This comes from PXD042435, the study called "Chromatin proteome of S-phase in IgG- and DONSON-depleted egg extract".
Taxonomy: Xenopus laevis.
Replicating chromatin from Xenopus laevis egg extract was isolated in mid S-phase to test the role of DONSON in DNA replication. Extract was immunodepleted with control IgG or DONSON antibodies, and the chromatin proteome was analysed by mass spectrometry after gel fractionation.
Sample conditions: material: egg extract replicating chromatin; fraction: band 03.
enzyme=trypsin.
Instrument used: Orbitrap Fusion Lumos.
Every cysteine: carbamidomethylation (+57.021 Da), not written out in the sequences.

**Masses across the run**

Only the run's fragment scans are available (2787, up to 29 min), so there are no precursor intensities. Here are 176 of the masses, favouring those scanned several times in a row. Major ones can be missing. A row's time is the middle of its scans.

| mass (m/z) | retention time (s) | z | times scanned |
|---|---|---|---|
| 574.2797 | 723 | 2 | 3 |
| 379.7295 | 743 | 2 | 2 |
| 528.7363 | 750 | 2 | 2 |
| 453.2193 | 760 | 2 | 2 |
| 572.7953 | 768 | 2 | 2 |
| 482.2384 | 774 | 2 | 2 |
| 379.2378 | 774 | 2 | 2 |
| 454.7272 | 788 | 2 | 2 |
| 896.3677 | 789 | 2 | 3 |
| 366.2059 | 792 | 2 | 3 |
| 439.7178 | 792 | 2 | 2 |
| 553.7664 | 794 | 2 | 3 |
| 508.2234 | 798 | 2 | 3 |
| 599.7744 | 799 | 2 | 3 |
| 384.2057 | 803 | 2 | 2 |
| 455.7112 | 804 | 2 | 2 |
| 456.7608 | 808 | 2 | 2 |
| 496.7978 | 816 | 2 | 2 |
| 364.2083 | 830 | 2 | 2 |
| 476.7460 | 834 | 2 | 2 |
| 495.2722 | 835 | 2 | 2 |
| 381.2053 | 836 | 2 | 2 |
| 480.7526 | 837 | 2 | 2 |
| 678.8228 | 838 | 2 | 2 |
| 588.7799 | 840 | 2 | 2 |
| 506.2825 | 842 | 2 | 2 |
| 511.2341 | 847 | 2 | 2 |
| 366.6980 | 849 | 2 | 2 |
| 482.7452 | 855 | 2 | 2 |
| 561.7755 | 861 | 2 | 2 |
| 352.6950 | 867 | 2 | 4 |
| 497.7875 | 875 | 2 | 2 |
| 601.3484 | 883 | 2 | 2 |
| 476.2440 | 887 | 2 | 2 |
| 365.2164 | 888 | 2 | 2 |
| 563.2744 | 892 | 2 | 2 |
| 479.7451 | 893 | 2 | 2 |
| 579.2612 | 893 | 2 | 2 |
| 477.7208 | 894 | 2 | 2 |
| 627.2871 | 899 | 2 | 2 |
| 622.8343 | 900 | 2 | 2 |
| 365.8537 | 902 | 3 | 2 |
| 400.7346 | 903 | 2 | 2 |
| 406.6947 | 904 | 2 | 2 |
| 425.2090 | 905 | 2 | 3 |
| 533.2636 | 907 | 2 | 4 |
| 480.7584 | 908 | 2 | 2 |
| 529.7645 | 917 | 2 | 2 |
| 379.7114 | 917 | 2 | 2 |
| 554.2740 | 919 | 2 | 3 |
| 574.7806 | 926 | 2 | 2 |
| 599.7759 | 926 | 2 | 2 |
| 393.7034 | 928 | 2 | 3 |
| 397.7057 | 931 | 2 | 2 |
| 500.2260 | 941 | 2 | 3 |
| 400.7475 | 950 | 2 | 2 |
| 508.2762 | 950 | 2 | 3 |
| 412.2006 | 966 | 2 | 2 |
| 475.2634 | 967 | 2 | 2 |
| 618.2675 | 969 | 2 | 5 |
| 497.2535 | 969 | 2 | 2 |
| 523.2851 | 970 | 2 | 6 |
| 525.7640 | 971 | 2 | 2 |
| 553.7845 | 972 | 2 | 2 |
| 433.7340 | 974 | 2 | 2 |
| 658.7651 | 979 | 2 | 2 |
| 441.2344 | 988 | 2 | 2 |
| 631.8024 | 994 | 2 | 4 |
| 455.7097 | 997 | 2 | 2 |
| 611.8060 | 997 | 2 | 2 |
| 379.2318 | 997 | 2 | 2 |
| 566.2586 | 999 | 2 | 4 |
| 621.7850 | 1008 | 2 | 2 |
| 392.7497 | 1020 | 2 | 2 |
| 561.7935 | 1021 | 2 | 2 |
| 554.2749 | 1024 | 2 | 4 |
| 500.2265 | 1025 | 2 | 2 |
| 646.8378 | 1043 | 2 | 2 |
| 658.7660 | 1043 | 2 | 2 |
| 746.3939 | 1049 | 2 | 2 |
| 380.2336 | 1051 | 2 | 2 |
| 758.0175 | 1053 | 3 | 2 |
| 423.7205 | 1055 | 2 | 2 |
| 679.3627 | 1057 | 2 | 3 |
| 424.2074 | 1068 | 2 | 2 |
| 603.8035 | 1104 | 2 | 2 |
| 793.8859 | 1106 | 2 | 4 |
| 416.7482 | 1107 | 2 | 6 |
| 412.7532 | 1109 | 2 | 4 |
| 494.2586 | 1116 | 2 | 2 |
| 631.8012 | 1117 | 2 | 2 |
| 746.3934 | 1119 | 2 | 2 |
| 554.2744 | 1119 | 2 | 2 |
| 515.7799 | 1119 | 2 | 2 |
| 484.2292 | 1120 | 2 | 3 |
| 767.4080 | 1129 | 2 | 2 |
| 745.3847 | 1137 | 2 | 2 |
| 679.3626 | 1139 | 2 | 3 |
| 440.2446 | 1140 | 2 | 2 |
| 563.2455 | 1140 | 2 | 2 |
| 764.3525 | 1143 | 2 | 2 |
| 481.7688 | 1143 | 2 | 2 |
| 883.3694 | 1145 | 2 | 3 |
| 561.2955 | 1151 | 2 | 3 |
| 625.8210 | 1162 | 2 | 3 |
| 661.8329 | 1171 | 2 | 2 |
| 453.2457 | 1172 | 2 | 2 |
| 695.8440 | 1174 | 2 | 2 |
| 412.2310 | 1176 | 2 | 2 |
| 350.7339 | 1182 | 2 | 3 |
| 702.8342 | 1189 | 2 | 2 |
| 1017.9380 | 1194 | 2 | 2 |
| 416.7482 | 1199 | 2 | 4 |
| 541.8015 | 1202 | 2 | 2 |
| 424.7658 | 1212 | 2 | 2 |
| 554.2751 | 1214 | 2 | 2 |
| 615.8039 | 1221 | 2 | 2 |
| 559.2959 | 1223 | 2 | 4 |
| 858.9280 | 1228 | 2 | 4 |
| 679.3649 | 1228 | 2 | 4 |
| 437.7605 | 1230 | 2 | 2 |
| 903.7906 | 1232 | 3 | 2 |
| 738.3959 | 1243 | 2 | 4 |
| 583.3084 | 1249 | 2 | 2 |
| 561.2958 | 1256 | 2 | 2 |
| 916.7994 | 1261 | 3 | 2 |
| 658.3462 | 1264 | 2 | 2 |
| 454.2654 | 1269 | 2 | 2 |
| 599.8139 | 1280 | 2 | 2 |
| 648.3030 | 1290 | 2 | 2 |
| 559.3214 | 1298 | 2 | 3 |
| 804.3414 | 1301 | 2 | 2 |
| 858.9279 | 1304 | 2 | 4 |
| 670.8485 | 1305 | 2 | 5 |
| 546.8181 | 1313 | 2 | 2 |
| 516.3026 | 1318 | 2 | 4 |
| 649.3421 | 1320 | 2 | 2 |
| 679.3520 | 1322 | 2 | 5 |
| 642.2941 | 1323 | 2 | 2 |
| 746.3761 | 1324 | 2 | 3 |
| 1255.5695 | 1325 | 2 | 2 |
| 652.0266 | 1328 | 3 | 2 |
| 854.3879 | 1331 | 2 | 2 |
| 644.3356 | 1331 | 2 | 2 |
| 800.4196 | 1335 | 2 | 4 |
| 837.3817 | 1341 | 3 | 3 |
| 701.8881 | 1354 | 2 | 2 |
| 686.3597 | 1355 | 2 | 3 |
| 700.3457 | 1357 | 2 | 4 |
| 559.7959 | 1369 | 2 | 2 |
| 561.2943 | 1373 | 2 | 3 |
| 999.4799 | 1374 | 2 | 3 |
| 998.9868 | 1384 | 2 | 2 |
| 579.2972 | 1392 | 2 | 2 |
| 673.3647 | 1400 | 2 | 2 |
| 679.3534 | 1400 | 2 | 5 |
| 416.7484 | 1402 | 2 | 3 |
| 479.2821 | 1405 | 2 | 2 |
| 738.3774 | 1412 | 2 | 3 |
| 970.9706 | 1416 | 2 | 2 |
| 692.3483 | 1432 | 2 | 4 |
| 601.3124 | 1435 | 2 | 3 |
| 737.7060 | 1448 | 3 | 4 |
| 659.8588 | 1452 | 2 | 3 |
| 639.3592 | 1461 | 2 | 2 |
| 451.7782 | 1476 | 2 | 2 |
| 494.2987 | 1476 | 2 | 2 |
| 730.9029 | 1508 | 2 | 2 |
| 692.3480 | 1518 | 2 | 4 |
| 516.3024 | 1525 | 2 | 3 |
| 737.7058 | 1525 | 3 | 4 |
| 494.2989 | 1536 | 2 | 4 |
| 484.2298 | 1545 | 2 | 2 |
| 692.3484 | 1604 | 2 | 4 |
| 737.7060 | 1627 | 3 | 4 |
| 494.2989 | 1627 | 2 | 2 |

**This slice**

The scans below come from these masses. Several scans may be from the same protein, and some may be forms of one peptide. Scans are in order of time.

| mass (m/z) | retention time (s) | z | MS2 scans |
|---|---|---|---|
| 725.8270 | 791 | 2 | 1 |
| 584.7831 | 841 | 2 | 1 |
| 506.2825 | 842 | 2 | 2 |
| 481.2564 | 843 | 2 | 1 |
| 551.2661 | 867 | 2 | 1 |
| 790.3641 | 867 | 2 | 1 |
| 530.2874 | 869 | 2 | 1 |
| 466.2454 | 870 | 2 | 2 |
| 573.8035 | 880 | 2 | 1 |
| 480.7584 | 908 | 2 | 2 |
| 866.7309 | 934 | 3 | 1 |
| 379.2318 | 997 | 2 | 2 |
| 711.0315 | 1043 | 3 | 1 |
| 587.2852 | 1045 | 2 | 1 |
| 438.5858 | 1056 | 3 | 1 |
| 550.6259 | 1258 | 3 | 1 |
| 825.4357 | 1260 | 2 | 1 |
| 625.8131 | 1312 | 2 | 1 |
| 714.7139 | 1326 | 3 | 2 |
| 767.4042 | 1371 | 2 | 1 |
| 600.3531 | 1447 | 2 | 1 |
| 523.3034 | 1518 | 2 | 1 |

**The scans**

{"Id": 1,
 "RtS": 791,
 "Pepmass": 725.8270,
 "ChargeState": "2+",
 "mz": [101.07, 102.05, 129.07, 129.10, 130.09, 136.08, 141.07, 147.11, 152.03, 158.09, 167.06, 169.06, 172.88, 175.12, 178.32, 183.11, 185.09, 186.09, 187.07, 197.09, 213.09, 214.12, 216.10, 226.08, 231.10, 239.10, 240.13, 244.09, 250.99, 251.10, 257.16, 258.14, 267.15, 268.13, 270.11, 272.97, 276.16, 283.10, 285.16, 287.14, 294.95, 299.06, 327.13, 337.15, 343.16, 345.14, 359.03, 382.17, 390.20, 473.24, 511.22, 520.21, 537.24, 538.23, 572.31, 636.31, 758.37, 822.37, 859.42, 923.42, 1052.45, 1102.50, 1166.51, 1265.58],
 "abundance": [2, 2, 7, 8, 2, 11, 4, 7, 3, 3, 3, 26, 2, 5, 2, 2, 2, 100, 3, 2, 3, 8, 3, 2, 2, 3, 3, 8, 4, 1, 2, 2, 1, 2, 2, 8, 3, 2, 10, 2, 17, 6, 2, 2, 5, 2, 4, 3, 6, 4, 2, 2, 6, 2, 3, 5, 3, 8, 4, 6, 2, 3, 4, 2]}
Peptide: GQVNETGEVM[Oxidation]NEK 99%
Assigned peaks:
* 186.09 = b2
* 169.06 = b2-NH3
* 285.16 = b3
* 822.37 = y7
* 214.12 = internal-VN
* 244.09 = internal-NE
* 129.10 = y1-H2O
* 147.11 = y1
* 923.42 = y8
* 390.20 = y3
* 537.24 = y4
* 343.16 = internal-VNE
* 636.31 = y5
* 1166.51 = y10
* 473.24 = y4-CH4SO
* 859.42 = y8-CH4SO
* 213.09 = internal-ET-H2O
* 158.09 = a2
* 382.17 = b4-NH3
* 216.10 = internal-NE-CO
* 1102.50 = y10-CH4SO
* 187.07 = internal-GE
* 276.16 = y2
* 572.31 = y5-CH4SO
* 511.22 = b5-NH3
* 268.13 = b3-NH3
* 1265.58 = y11
* 130.09 = y1-NH3
* 258.14 = y2-H2O
* 327.13 = internal-NET-H2O
* 226.08 = internal-NE-H2O
* 231.10 = internal-ET
* 101.07 = Q immonium
* 345.14 = internal-NET
* 102.05 = E immonium
* 520.21 = y4-NH3
* 257.16 = a3
* 267.15 = b3-H2O

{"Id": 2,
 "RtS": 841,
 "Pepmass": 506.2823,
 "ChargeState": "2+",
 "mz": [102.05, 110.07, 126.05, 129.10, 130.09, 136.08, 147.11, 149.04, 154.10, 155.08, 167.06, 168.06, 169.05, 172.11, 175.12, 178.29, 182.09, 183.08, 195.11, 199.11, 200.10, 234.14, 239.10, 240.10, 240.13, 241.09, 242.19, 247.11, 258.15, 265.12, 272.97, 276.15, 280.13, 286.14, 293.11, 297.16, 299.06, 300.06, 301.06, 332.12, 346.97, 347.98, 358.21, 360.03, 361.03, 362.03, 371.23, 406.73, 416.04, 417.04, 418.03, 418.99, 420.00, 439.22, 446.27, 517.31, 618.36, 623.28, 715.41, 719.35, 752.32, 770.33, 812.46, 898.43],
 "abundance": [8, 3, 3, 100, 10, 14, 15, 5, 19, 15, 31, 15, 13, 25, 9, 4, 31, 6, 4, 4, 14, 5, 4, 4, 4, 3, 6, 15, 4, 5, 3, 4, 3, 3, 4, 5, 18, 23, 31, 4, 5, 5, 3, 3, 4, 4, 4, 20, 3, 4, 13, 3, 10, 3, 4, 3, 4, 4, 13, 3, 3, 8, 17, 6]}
Peptide: QAPPTAATVR 99%
Assigned peaks:
* 182.09 = b2-H2O
* 172.11 = a2
* 406.73 = y8²⁺
* 812.46 = y8
* 200.10 = b2
* 715.41 = y7
* 175.12 = y1
* 183.08 = b2-NH3
* 297.16 = b3
* 618.36 = y6
* 446.27 = y4
* 280.13 = b3-NH3
* 517.31 = y5
* 358.21 = y7²⁺

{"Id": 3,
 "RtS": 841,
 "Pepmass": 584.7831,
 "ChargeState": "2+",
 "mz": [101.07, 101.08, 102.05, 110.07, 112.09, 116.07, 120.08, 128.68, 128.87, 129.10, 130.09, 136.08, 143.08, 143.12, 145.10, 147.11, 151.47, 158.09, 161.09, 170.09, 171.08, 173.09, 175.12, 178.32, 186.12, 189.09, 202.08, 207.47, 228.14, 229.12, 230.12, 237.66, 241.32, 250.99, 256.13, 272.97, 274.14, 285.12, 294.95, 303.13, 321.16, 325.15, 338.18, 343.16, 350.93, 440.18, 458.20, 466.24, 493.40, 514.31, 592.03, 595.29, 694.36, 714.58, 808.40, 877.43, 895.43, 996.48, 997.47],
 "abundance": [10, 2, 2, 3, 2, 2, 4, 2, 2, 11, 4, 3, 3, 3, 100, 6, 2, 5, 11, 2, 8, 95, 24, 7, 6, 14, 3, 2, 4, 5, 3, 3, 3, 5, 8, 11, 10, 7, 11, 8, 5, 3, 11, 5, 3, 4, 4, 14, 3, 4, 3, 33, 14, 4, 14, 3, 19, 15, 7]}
Peptide: TATSNVEQYR 99%
Assigned peaks:
* 145.10 = a2
* 173.09 = b2
* 595.29 = y4
* 175.12 = y1
* 895.43 = y7
* 996.48 = y8
* 189.09 = internal-TS
* 808.40 = y6
* 694.36 = y5
* 466.24 = y3
* 161.09 = internal-TS-CO
* 338.18 = y2
* 274.14 = b3
* 101.07 = Q immonium
* 256.13 = b3-H2O
* 303.13 = internal-TSN
* 171.08 = internal-TS-H2O
* 285.12 = internal-TSN-H2O
* 343.16 = b4-H2O
* 321.16 = y2-NH3
* 229.12 = internal-VE
* 158.09 = y1-NH3
* 458.20 = b5-NH3
* 136.08 = Y immonium
* 877.43 = y7-H2O
* 102.05 = E immonium
* 112.09 = R-NH3 immonium

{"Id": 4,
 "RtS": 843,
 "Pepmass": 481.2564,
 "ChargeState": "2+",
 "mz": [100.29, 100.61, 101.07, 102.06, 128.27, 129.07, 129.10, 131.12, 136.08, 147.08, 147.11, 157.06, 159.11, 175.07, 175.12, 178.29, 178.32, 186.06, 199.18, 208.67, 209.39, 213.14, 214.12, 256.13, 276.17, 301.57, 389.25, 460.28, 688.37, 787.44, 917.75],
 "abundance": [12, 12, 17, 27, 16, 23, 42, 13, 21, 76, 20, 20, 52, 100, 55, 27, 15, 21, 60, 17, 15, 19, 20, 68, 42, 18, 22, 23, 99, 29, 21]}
Peptide: SSVNNALTR 99%
Assigned peaks:
* 175.07 = b2
* 688.37 = y6
* 147.08 = a2
* 256.13 = b3-H2O
* 175.12 = y1
* 276.17 = y2
* 787.44 = y7
* 460.28 = y4
* 389.25 = y3
* 214.12 = internal-VN
* 157.06 = b2-H2O

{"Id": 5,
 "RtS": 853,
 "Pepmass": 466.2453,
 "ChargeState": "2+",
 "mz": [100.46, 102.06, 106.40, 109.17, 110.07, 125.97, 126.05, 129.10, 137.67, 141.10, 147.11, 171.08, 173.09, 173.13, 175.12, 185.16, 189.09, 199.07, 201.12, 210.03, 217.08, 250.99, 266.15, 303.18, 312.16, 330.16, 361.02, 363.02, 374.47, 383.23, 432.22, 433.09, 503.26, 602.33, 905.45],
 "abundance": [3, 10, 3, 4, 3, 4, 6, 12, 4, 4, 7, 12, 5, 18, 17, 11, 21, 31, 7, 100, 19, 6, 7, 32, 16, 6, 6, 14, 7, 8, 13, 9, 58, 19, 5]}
Peptide: ESLVAEQR 99%
Assigned peaks:
* 503.26 = y4
* 303.18 = y2
* 199.07 = b2-H2O
* 189.09 = a2
* 217.08 = b2
* 602.33 = y5
* 173.13 = internal-SL-CO
* 175.12 = y1
* 312.16 = b3-H2O
* 432.22 = y3
* 102.06 = a1
* 201.12 = internal-SL
* 330.16 = b3

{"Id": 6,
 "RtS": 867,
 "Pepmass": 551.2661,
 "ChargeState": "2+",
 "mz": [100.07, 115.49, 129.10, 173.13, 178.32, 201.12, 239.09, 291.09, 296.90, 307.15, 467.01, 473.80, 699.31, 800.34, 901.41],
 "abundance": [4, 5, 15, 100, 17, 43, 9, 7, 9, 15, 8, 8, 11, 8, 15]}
Peptide: SLTTTYQCK 90%
Assigned peaks:
* 173.13 = a2
* 201.12 = b2
* 307.15 = y2
* 129.10 = y1-H2O
* 901.41 = y7
* 699.31 = y5

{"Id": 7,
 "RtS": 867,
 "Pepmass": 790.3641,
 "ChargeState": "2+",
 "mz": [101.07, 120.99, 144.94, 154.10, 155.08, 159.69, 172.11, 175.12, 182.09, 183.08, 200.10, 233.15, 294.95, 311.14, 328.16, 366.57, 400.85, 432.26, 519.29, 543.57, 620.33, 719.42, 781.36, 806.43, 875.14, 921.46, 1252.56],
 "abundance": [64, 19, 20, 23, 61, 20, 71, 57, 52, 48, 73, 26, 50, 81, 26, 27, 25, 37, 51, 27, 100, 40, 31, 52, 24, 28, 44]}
Peptide: QAQDDTDSVTSGTVR 99%
Assigned peaks:
* 620.33 = y6
* 311.14 = b3-NH3
* 200.10 = b2
* 172.11 = a2
* 101.07 = a1
* 175.12 = y1
* 182.09 = b2-H2O
* 806.43 = y8
* 519.29 = y5
* 183.08 = b2-NH3
* 1252.56 = y12
* 781.36 = prec-H2O²⁺
* 921.46 = y9
* 328.16 = b3

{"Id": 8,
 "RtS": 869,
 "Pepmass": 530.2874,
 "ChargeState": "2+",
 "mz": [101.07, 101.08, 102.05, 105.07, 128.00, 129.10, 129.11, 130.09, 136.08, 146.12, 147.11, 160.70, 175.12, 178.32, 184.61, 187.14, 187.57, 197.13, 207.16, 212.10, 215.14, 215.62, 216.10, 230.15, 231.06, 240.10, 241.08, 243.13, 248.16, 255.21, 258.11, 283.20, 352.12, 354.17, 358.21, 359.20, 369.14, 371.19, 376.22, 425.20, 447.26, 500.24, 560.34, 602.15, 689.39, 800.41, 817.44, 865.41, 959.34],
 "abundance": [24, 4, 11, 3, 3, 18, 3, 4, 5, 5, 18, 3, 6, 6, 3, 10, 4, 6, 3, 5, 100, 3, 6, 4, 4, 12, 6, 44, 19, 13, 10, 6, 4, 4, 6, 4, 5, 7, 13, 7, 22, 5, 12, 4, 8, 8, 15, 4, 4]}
Peptide: LEQELAQTK 99%
Assigned peaks:
* 215.14 = a2
* 243.13 = b2
* 101.07 = Q immonium
* 447.26 = y4
* 248.16 = y2
* 129.10 = y1-H2O
* 147.11 = y1
* 817.44 = y7
* 376.22 = y3
* 240.10 = internal-EQ-H2O
* 560.34 = y5
* 102.05 = E immonium
* 258.11 = internal-EQ
* 800.41 = y7-NH3
* 689.39 = y6
* 371.19 = b3
* 358.21 = y3-H2O
* 500.24 = b4
* 359.20 = y3-NH3
* 130.09 = y1-NH3
* 354.17 = b3-NH3
* 230.15 = y2-H2O

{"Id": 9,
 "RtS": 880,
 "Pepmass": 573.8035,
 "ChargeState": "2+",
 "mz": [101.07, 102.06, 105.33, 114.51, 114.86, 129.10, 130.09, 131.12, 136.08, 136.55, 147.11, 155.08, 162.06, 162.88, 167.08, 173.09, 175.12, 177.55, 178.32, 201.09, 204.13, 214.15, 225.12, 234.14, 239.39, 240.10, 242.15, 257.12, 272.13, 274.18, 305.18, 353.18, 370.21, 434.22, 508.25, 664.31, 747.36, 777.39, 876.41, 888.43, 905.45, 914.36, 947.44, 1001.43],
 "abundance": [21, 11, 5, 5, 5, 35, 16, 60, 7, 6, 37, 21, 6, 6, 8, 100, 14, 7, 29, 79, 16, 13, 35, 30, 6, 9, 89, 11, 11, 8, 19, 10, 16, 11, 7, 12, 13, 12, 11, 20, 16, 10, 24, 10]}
Peptide: IQQLTEETGK 99%
Assigned peaks:
* 242.15 = b2
* 147.11 = y1
* 225.12 = b2-NH3
* 129.10 = y1-H2O
* 101.07 = Q immonium
* 888.43 = y8-NH3
* 305.18 = y3
* 905.45 = y8
* 130.09 = y1-NH3
* 370.21 = b3
* 204.13 = y2
* 214.15 = a2
* 777.39 = y7
* 664.31 = y6
* 102.06 = E immonium
* 434.22 = y4
* 353.18 = b3-NH3

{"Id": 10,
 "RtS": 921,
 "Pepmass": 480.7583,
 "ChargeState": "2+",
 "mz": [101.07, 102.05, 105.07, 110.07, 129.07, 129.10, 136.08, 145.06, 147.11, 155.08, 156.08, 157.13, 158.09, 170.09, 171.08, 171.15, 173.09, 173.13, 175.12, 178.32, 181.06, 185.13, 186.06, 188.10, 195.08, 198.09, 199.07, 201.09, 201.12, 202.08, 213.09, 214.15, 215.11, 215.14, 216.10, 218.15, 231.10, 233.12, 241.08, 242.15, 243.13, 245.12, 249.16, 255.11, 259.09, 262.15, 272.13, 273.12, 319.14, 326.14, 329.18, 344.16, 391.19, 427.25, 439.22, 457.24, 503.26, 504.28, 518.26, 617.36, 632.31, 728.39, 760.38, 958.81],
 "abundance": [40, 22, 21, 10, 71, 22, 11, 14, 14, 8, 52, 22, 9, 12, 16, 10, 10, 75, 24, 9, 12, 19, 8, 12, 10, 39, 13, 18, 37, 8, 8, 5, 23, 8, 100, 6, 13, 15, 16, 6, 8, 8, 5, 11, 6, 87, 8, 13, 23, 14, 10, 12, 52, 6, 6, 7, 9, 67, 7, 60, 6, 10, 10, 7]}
Peptide: AGSQLLESR 99%
Assigned peaks:
* 216.10 = b3
* 262.15 = y2
* 129.07 = b2
* 504.28 = y4
* 617.36 = y5
* 391.19 = y3
* 101.07 = a2
* 198.09 = b3-H2O
* 175.12 = y1
* 102.05 = E immonium
* 326.14 = b4-H2O
* 145.06 = internal-GS
* 273.12 = internal-GSQ
* 188.10 = a3
* 344.16 = b4
* 255.11 = internal-GSQ-H2O
* 728.39 = y6-NH3
* 329.18 = internal-SQL
* 158.09 = y1-NH3
* 243.13 = internal-LE
* 245.12 = y2-NH3
* 457.24 = b5
* 242.15 = internal-QL

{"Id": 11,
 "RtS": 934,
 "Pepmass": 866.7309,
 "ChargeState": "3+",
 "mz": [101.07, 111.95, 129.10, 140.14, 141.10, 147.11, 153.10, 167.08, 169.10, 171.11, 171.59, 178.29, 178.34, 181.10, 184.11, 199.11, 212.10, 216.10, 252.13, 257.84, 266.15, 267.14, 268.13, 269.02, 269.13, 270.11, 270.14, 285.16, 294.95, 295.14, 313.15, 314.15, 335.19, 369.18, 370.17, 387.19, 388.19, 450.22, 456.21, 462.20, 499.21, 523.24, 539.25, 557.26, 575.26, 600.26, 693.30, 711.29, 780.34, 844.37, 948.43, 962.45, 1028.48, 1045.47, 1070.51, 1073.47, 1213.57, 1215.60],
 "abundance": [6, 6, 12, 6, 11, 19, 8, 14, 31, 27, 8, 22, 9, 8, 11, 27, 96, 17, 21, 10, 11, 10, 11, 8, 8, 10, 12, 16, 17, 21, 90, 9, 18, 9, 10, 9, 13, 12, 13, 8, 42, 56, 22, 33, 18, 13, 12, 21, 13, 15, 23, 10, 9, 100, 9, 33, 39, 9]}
Peptide: TPTSSTPGDTQPNTPAPPASNEDSTK 99%
Assigned peaks:
* 1045.47 = y10
* 212.10 = internal-PN
* 313.15 = internal-PNT
* 523.24 = y10²⁺
* 499.21 = internal-PGDTQ
* 1213.57 = y12
* 557.26 = b6-H2O
* 1073.47 = b11
* 169.10 = internal-PA
* 199.11 = b2
* 171.11 = a2
* 948.43 = y9
* 252.13 = internal-TPA-H2O
* 295.14 = internal-PNT-H2O
* 147.11 = y1
* 575.26 = b6
* 335.19 = y3
* 216.10 = internal-NT
* 844.37 = b9
* 780.34 = y7
* 456.21 = b5-H2O
* 693.30 = y6
* 450.22 = y4
* 270.14 = internal-TPA
* 129.10 = y1-H2O
* 184.11 = internal-PN-CO
* 141.10 = internal-PA-CO
* 266.15 = internal-PAP
* 370.17 = internal-PASN
* 270.11 = internal-PGD
* 387.19 = b4
* 369.18 = b4-H2O
* 181.10 = b2-H2O
* 101.07 = Q immonium

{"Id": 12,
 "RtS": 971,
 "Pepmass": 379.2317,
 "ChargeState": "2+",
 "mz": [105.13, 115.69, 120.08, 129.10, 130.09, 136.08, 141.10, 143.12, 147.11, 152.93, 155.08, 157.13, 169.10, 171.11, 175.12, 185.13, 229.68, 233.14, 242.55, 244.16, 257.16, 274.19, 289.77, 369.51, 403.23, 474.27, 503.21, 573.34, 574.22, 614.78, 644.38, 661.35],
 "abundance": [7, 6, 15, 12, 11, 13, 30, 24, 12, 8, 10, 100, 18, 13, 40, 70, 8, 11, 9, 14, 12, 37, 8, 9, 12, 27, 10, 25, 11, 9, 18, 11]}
Peptide: LAVAEVR 95%
Assigned peaks:
* 157.13 = a2
* 185.13 = b2
* 175.12 = y1
* 274.19 = y2
* 474.27 = y4
* 573.34 = y5
* 143.12 = internal-AV-CO
* 644.38 = y6
* 171.11 = internal-AV
* 257.16 = y2-NH3
* 403.23 = y3

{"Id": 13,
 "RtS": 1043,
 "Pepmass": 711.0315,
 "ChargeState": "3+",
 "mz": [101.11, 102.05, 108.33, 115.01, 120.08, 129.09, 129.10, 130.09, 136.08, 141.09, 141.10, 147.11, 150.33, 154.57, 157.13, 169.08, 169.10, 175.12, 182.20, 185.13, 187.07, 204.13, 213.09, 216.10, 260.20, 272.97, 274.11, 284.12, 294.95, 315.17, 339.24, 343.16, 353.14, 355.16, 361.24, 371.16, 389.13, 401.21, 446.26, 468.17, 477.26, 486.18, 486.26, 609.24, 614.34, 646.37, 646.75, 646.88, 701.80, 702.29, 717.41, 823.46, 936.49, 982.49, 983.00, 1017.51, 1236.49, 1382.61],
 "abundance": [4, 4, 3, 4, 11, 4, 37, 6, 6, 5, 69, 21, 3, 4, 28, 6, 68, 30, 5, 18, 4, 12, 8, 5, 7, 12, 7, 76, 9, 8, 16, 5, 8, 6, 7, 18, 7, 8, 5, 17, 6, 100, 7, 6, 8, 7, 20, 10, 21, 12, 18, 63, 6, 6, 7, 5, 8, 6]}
Peptide: PADSDPDAAPLKPLEGRPER 99%
Assigned peaks:
* 486.18 = b5
* 284.12 = b3
* 141.10 = a2
* 169.10 = b2
* 823.46 = y15²⁺
* 175.12 = y1
* 717.41 = y13²⁺
* 371.16 = b4
* 468.17 = b5-H2O
* 339.24 = internal-PLK
* 646.88 = y11²⁺ isotope
* 401.21 = y3
* 614.34 = y5
* 213.09 = internal-DP
* 353.14 = b4-H2O
* 646.37 = y11²⁺
* 389.13 = internal-ADSD
* 274.11 = internal-ADS
* 936.49 = y8-NH3
* 355.16 = internal-PDAA
* 477.26 = y8²⁺
* 1017.51 = y19²⁺
* 187.07 = internal-AD
* 101.11 = K immonium
* 102.05 = E immonium

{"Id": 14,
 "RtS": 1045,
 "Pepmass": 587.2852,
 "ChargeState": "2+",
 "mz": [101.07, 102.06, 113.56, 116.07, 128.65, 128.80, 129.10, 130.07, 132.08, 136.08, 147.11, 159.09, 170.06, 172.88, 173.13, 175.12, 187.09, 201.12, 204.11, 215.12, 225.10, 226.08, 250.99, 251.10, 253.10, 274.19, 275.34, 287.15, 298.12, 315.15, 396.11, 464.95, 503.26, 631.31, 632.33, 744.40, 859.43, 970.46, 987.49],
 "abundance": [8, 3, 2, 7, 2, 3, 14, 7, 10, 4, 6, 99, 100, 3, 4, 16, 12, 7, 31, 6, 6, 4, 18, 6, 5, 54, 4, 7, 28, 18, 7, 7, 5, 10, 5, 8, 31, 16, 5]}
Peptide: WQDIQNDVR 99%
Assigned peaks:
* 159.09 = W immonium
* 274.19 = y2
* 859.43 = y7
* 298.12 = b2-NH3
* 315.15 = b2
* 970.46 = y8-NH3
* 175.12 = y1
* 631.31 = y5
* 101.07 = Q immonium
* 744.40 = y6
* 287.15 = a2
* 987.49 = y8
* 503.26 = y4

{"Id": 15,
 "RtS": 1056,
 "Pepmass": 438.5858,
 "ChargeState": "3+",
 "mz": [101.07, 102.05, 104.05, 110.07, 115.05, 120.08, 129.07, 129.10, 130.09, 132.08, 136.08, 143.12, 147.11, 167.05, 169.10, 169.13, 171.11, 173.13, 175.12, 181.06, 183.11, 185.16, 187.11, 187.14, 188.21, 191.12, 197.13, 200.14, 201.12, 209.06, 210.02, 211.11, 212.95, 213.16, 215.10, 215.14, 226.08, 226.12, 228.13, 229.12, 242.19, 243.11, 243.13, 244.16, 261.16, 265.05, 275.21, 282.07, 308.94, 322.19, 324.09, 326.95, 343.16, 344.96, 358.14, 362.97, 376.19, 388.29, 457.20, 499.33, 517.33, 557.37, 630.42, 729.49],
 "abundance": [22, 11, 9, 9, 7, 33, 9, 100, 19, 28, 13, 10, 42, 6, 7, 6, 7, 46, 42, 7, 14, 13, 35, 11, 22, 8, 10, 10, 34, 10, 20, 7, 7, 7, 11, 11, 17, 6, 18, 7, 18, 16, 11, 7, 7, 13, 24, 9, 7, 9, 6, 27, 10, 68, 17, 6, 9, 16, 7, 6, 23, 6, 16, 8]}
Peptide: NQDVQVLELKK 99%
Assigned peaks:
* 129.10 = y1-H2O
* 147.11 = y1
* 275.21 = y2
* 517.33 = y4
* 101.07 = Q immonium
* 130.09 = y1-NH3
* 358.14 = b3
* 226.08 = b2-NH3
* 388.29 = y3
* 630.42 = y5
* 243.11 = b2
* 102.05 = E immonium
* 343.16 = internal-QDV
* 729.49 = y6
* 457.20 = b4
* 499.33 = y4-H2O

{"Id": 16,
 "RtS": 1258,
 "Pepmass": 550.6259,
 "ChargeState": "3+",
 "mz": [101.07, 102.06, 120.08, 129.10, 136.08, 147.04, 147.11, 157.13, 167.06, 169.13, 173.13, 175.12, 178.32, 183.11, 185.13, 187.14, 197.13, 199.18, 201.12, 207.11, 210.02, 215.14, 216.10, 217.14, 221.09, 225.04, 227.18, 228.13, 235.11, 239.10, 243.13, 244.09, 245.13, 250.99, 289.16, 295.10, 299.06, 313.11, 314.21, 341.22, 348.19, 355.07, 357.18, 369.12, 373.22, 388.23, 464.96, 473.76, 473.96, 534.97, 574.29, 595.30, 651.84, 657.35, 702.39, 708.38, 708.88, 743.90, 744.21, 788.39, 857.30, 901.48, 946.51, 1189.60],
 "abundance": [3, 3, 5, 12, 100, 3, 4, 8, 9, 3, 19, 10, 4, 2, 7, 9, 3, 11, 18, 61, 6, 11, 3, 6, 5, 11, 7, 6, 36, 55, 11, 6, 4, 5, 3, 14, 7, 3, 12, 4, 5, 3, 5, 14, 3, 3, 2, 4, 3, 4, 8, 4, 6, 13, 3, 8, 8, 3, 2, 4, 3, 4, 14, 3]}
Peptide: YAILNEPFKGEVNR 75% or YALLNEPFKGEVNR 20%
Assigned peaks (best match):
* 136.08 = Y immonium
* 207.11 = a2
* 235.11 = b2
* 946.51 = y8
* 199.18 = internal-IL-CO
* 175.12 = y1
* 708.88 = y12²⁺ isotope
* 708.38 = y12²⁺
* 574.29 = y5
* 157.13 = internal-AI-CO
* 227.18 = internal-IL
* 185.13 = internal-AI
* 228.13 = internal-LN
* 244.09 = internal-NE
* 651.84 = y11²⁺
* 120.08 = F immonium
* 357.18 = internal-LNE
* 348.19 = b3
* 341.22 = internal-ILN
* 473.76 = y8²⁺
* 595.30 = y10²⁺
* 245.13 = internal-PF
* 216.10 = internal-NE-CO
* 743.90 = y13²⁺
* 388.23 = y3
* 373.22 = internal-PFK
* 1189.60 = y10
* 702.39 = y6
* 289.16 = y2
* 102.06 = E immonium

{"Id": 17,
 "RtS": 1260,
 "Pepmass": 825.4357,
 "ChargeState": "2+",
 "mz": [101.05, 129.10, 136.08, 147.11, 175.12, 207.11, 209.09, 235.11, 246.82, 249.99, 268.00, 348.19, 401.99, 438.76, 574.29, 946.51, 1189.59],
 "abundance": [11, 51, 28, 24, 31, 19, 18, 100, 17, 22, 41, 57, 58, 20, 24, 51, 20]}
Peptide: YAILNEPFKGEVNR 70% or YALLNEPFKGEVNR 20%
Assigned peaks (best match):
* 235.11 = b2
* 348.19 = b3
* 946.51 = y8
* 175.12 = y1
* 136.08 = Y immonium
* 574.29 = y5
* 1189.59 = y10
* 207.11 = a2

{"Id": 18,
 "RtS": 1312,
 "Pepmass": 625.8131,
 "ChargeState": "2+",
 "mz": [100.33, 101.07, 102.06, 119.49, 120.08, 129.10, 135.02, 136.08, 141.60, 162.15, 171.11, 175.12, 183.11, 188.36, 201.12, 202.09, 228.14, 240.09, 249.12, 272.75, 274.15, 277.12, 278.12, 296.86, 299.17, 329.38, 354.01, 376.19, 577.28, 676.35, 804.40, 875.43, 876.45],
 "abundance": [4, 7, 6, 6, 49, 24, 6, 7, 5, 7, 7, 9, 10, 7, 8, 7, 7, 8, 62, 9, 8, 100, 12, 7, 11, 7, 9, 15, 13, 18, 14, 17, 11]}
Peptide: FEVAQVECLR 99%
Assigned peaks:
* 277.12 = b2
* 249.12 = a2
* 120.08 = F immonium
* 676.35 = y5
* 376.19 = b3
* 804.40 = y6
* 577.28 = y4
* 299.17 = internal-VAQ
* 175.12 = y1
* 171.11 = internal-VA
* 228.14 = internal-QV
* 101.07 = Q immonium
* 102.06 = E immonium

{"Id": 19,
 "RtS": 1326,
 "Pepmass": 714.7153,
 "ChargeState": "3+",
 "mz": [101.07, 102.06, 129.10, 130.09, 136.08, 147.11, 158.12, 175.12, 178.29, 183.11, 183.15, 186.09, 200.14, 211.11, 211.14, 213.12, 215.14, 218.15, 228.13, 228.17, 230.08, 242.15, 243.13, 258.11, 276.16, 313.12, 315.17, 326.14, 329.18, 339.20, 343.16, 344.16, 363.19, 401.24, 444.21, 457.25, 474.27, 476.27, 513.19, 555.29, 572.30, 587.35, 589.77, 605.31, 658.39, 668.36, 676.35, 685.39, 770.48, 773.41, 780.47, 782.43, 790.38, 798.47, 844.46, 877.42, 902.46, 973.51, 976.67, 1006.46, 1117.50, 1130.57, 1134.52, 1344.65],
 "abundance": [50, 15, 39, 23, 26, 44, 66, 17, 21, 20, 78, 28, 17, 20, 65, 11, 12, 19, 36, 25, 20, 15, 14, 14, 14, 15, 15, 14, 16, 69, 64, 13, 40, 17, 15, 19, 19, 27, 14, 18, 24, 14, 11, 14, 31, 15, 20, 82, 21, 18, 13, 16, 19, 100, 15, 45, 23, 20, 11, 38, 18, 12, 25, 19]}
Peptide: KLESNILPLQESNAELSEK 99%
Assigned peaks:
* 798.47 = b7
* 685.39 = b6
* 339.20 = internal-PLQ
* 101.07 = Q immonium
* 877.42 = y8
* 147.11 = y1
* 363.19 = y3
* 129.10 = y1-H2O
* 1006.46 = y9
* 476.27 = y4
* 1134.52 = y10
* 572.30 = b5
* 130.09 = y1-NH3
* 770.48 = a7
* 676.35 = y6
* 1344.65 = y12
* 790.38 = y7
* 1117.50 = y10-NH3
* 555.29 = b5-NH3
* 668.36 = b6-NH3
* 444.21 = internal-LESN
* 102.06 = E immonium
* 605.31 = y5
* 276.16 = y2
* 780.47 = b7-H2O

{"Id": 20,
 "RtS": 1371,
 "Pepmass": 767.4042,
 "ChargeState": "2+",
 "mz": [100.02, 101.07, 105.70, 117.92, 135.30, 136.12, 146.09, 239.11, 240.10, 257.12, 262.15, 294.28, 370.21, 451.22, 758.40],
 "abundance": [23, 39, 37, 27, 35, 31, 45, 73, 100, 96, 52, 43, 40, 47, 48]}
Peptide: QQLNSFELQLASR 90%
Assigned peaks:
* 240.10 = b2-NH3
* 257.12 = b2
* 239.11 = b2-H2O
* 262.15 = y2
* 758.40 = prec-H2O²⁺
* 370.21 = b3
* 101.07 = a1

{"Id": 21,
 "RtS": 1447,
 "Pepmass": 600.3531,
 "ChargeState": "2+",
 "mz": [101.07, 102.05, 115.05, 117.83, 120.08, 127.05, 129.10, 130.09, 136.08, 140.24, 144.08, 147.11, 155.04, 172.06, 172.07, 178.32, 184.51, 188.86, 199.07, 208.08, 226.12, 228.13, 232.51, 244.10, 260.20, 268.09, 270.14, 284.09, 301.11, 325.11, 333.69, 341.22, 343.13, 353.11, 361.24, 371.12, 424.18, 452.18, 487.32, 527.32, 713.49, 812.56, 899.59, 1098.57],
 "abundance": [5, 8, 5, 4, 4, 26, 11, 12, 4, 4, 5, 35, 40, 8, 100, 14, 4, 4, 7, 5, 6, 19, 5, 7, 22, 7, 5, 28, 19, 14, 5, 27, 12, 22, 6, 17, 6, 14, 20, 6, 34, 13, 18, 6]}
Peptide: GNESVLLNIIK 99%
Assigned peaks:
* 172.07 = b2
* 155.04 = b2-NH3
* 147.11 = y1
* 713.49 = y6
* 284.09 = b3-NH3
* 341.22 = internal-LLN
* 260.20 = y2
* 487.32 = y4
* 301.11 = b3
* 228.13 = internal-LN
* 899.59 = y8
* 371.12 = b4-NH3
* 812.56 = y7
* 130.09 = y1-NH3
* 129.10 = y1-H2O
* 102.05 = E immonium
* 144.08 = a2

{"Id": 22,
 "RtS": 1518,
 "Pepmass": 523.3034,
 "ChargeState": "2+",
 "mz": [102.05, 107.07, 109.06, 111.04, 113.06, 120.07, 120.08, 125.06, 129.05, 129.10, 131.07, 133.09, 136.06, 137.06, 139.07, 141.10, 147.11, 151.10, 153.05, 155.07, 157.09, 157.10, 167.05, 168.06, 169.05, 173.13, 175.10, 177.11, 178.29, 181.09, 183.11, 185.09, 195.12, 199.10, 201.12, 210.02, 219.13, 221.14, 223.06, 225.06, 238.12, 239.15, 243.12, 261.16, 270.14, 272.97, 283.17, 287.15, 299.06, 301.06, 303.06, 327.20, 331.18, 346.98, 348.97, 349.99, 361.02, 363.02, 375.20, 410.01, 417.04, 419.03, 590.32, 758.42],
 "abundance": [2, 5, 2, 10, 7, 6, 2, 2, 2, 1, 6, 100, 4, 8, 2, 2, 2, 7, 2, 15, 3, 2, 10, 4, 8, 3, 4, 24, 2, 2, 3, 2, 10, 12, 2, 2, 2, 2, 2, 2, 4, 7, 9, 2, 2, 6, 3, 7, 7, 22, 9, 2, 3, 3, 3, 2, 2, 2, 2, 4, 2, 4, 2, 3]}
Peptide: not identified

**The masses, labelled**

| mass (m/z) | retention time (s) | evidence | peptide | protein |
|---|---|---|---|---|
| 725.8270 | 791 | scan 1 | GQVNETGEVM[Oxidation]NEK | atr |
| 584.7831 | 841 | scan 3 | TATSNVEQYR | tpr |
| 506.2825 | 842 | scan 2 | QAPPTAATVR | znf462.L |
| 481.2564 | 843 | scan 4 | SSVNNALTR | znf462.L |
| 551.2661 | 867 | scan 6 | SLTTTYQCK | znf462.L |
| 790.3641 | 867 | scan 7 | QAQDDTDSVTSGTVR | znf462.L |
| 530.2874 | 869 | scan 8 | LEQELAQTK | tpr |
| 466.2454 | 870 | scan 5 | ESLVAEQR | tpr |
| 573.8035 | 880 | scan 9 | IQQLTEETGK | tpr |
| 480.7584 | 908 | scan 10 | AGSQLLESR | tpr |
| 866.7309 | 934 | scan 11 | TPTSSTPGDTQPNTPAPPASNEDSTK | DNA helicase (A0A974CE63) |
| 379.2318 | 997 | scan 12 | LAVAEVR | tpr |
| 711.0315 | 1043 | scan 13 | PADSDPDAAPLKPLEGRPER | DNA helicase (A0A974CE63) |
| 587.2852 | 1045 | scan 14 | WQDIQNDVR | DNA helicase (A0A974CE63) |
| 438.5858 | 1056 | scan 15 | NQDVQVLELKK | tpr |
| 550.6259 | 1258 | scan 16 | YAILNEPFKGEVNR (I or L uncertain) | DNA helicase (A0A974CE63) |
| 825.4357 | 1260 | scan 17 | YAILNEPFKGEVNR (I or L uncertain) | DNA helicase (A0A974CE63) |
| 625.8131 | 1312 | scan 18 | FEVAQVECLR | tpr |
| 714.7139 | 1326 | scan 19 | KLESNILPLQESNAELSEK | tpr |
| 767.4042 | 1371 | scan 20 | QQLNSFELQLASR | tpr |
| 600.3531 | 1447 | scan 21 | GNESVLLNIIK | znf462.L |
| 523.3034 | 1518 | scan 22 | unlabelled | - |

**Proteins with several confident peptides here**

- Scans 2, 4, 6, 7 and 21: 5 peptides of Zinc finger protein 462 (znf462.L, A0A1L8HYI8). These scans cover residues 318-326, 571-585, 1078-1087, 1321-1331 and 1799-1807 of its 2463 residues.
- Scans 3, 5, 8, 9, 10, 12, 15, 18, 19 and 20: 10 peptides of Nucleoprotein TPR (tpr, Q5EE04). These scans cover residues 448-454, 477-484, 518-526, 542-552, 580-592, 632-641, 795-803, 886-895, 971-989 and 1040-1049 of its 1997 residues.
- Scans 11, 13, 14, 16 and 17: 4 peptides of DNA helicase (XELAEV_18034423mg, A0A974CE63). These scans cover residues 512-531, 1531-1556 and 1731-1753 of its 1893 residues.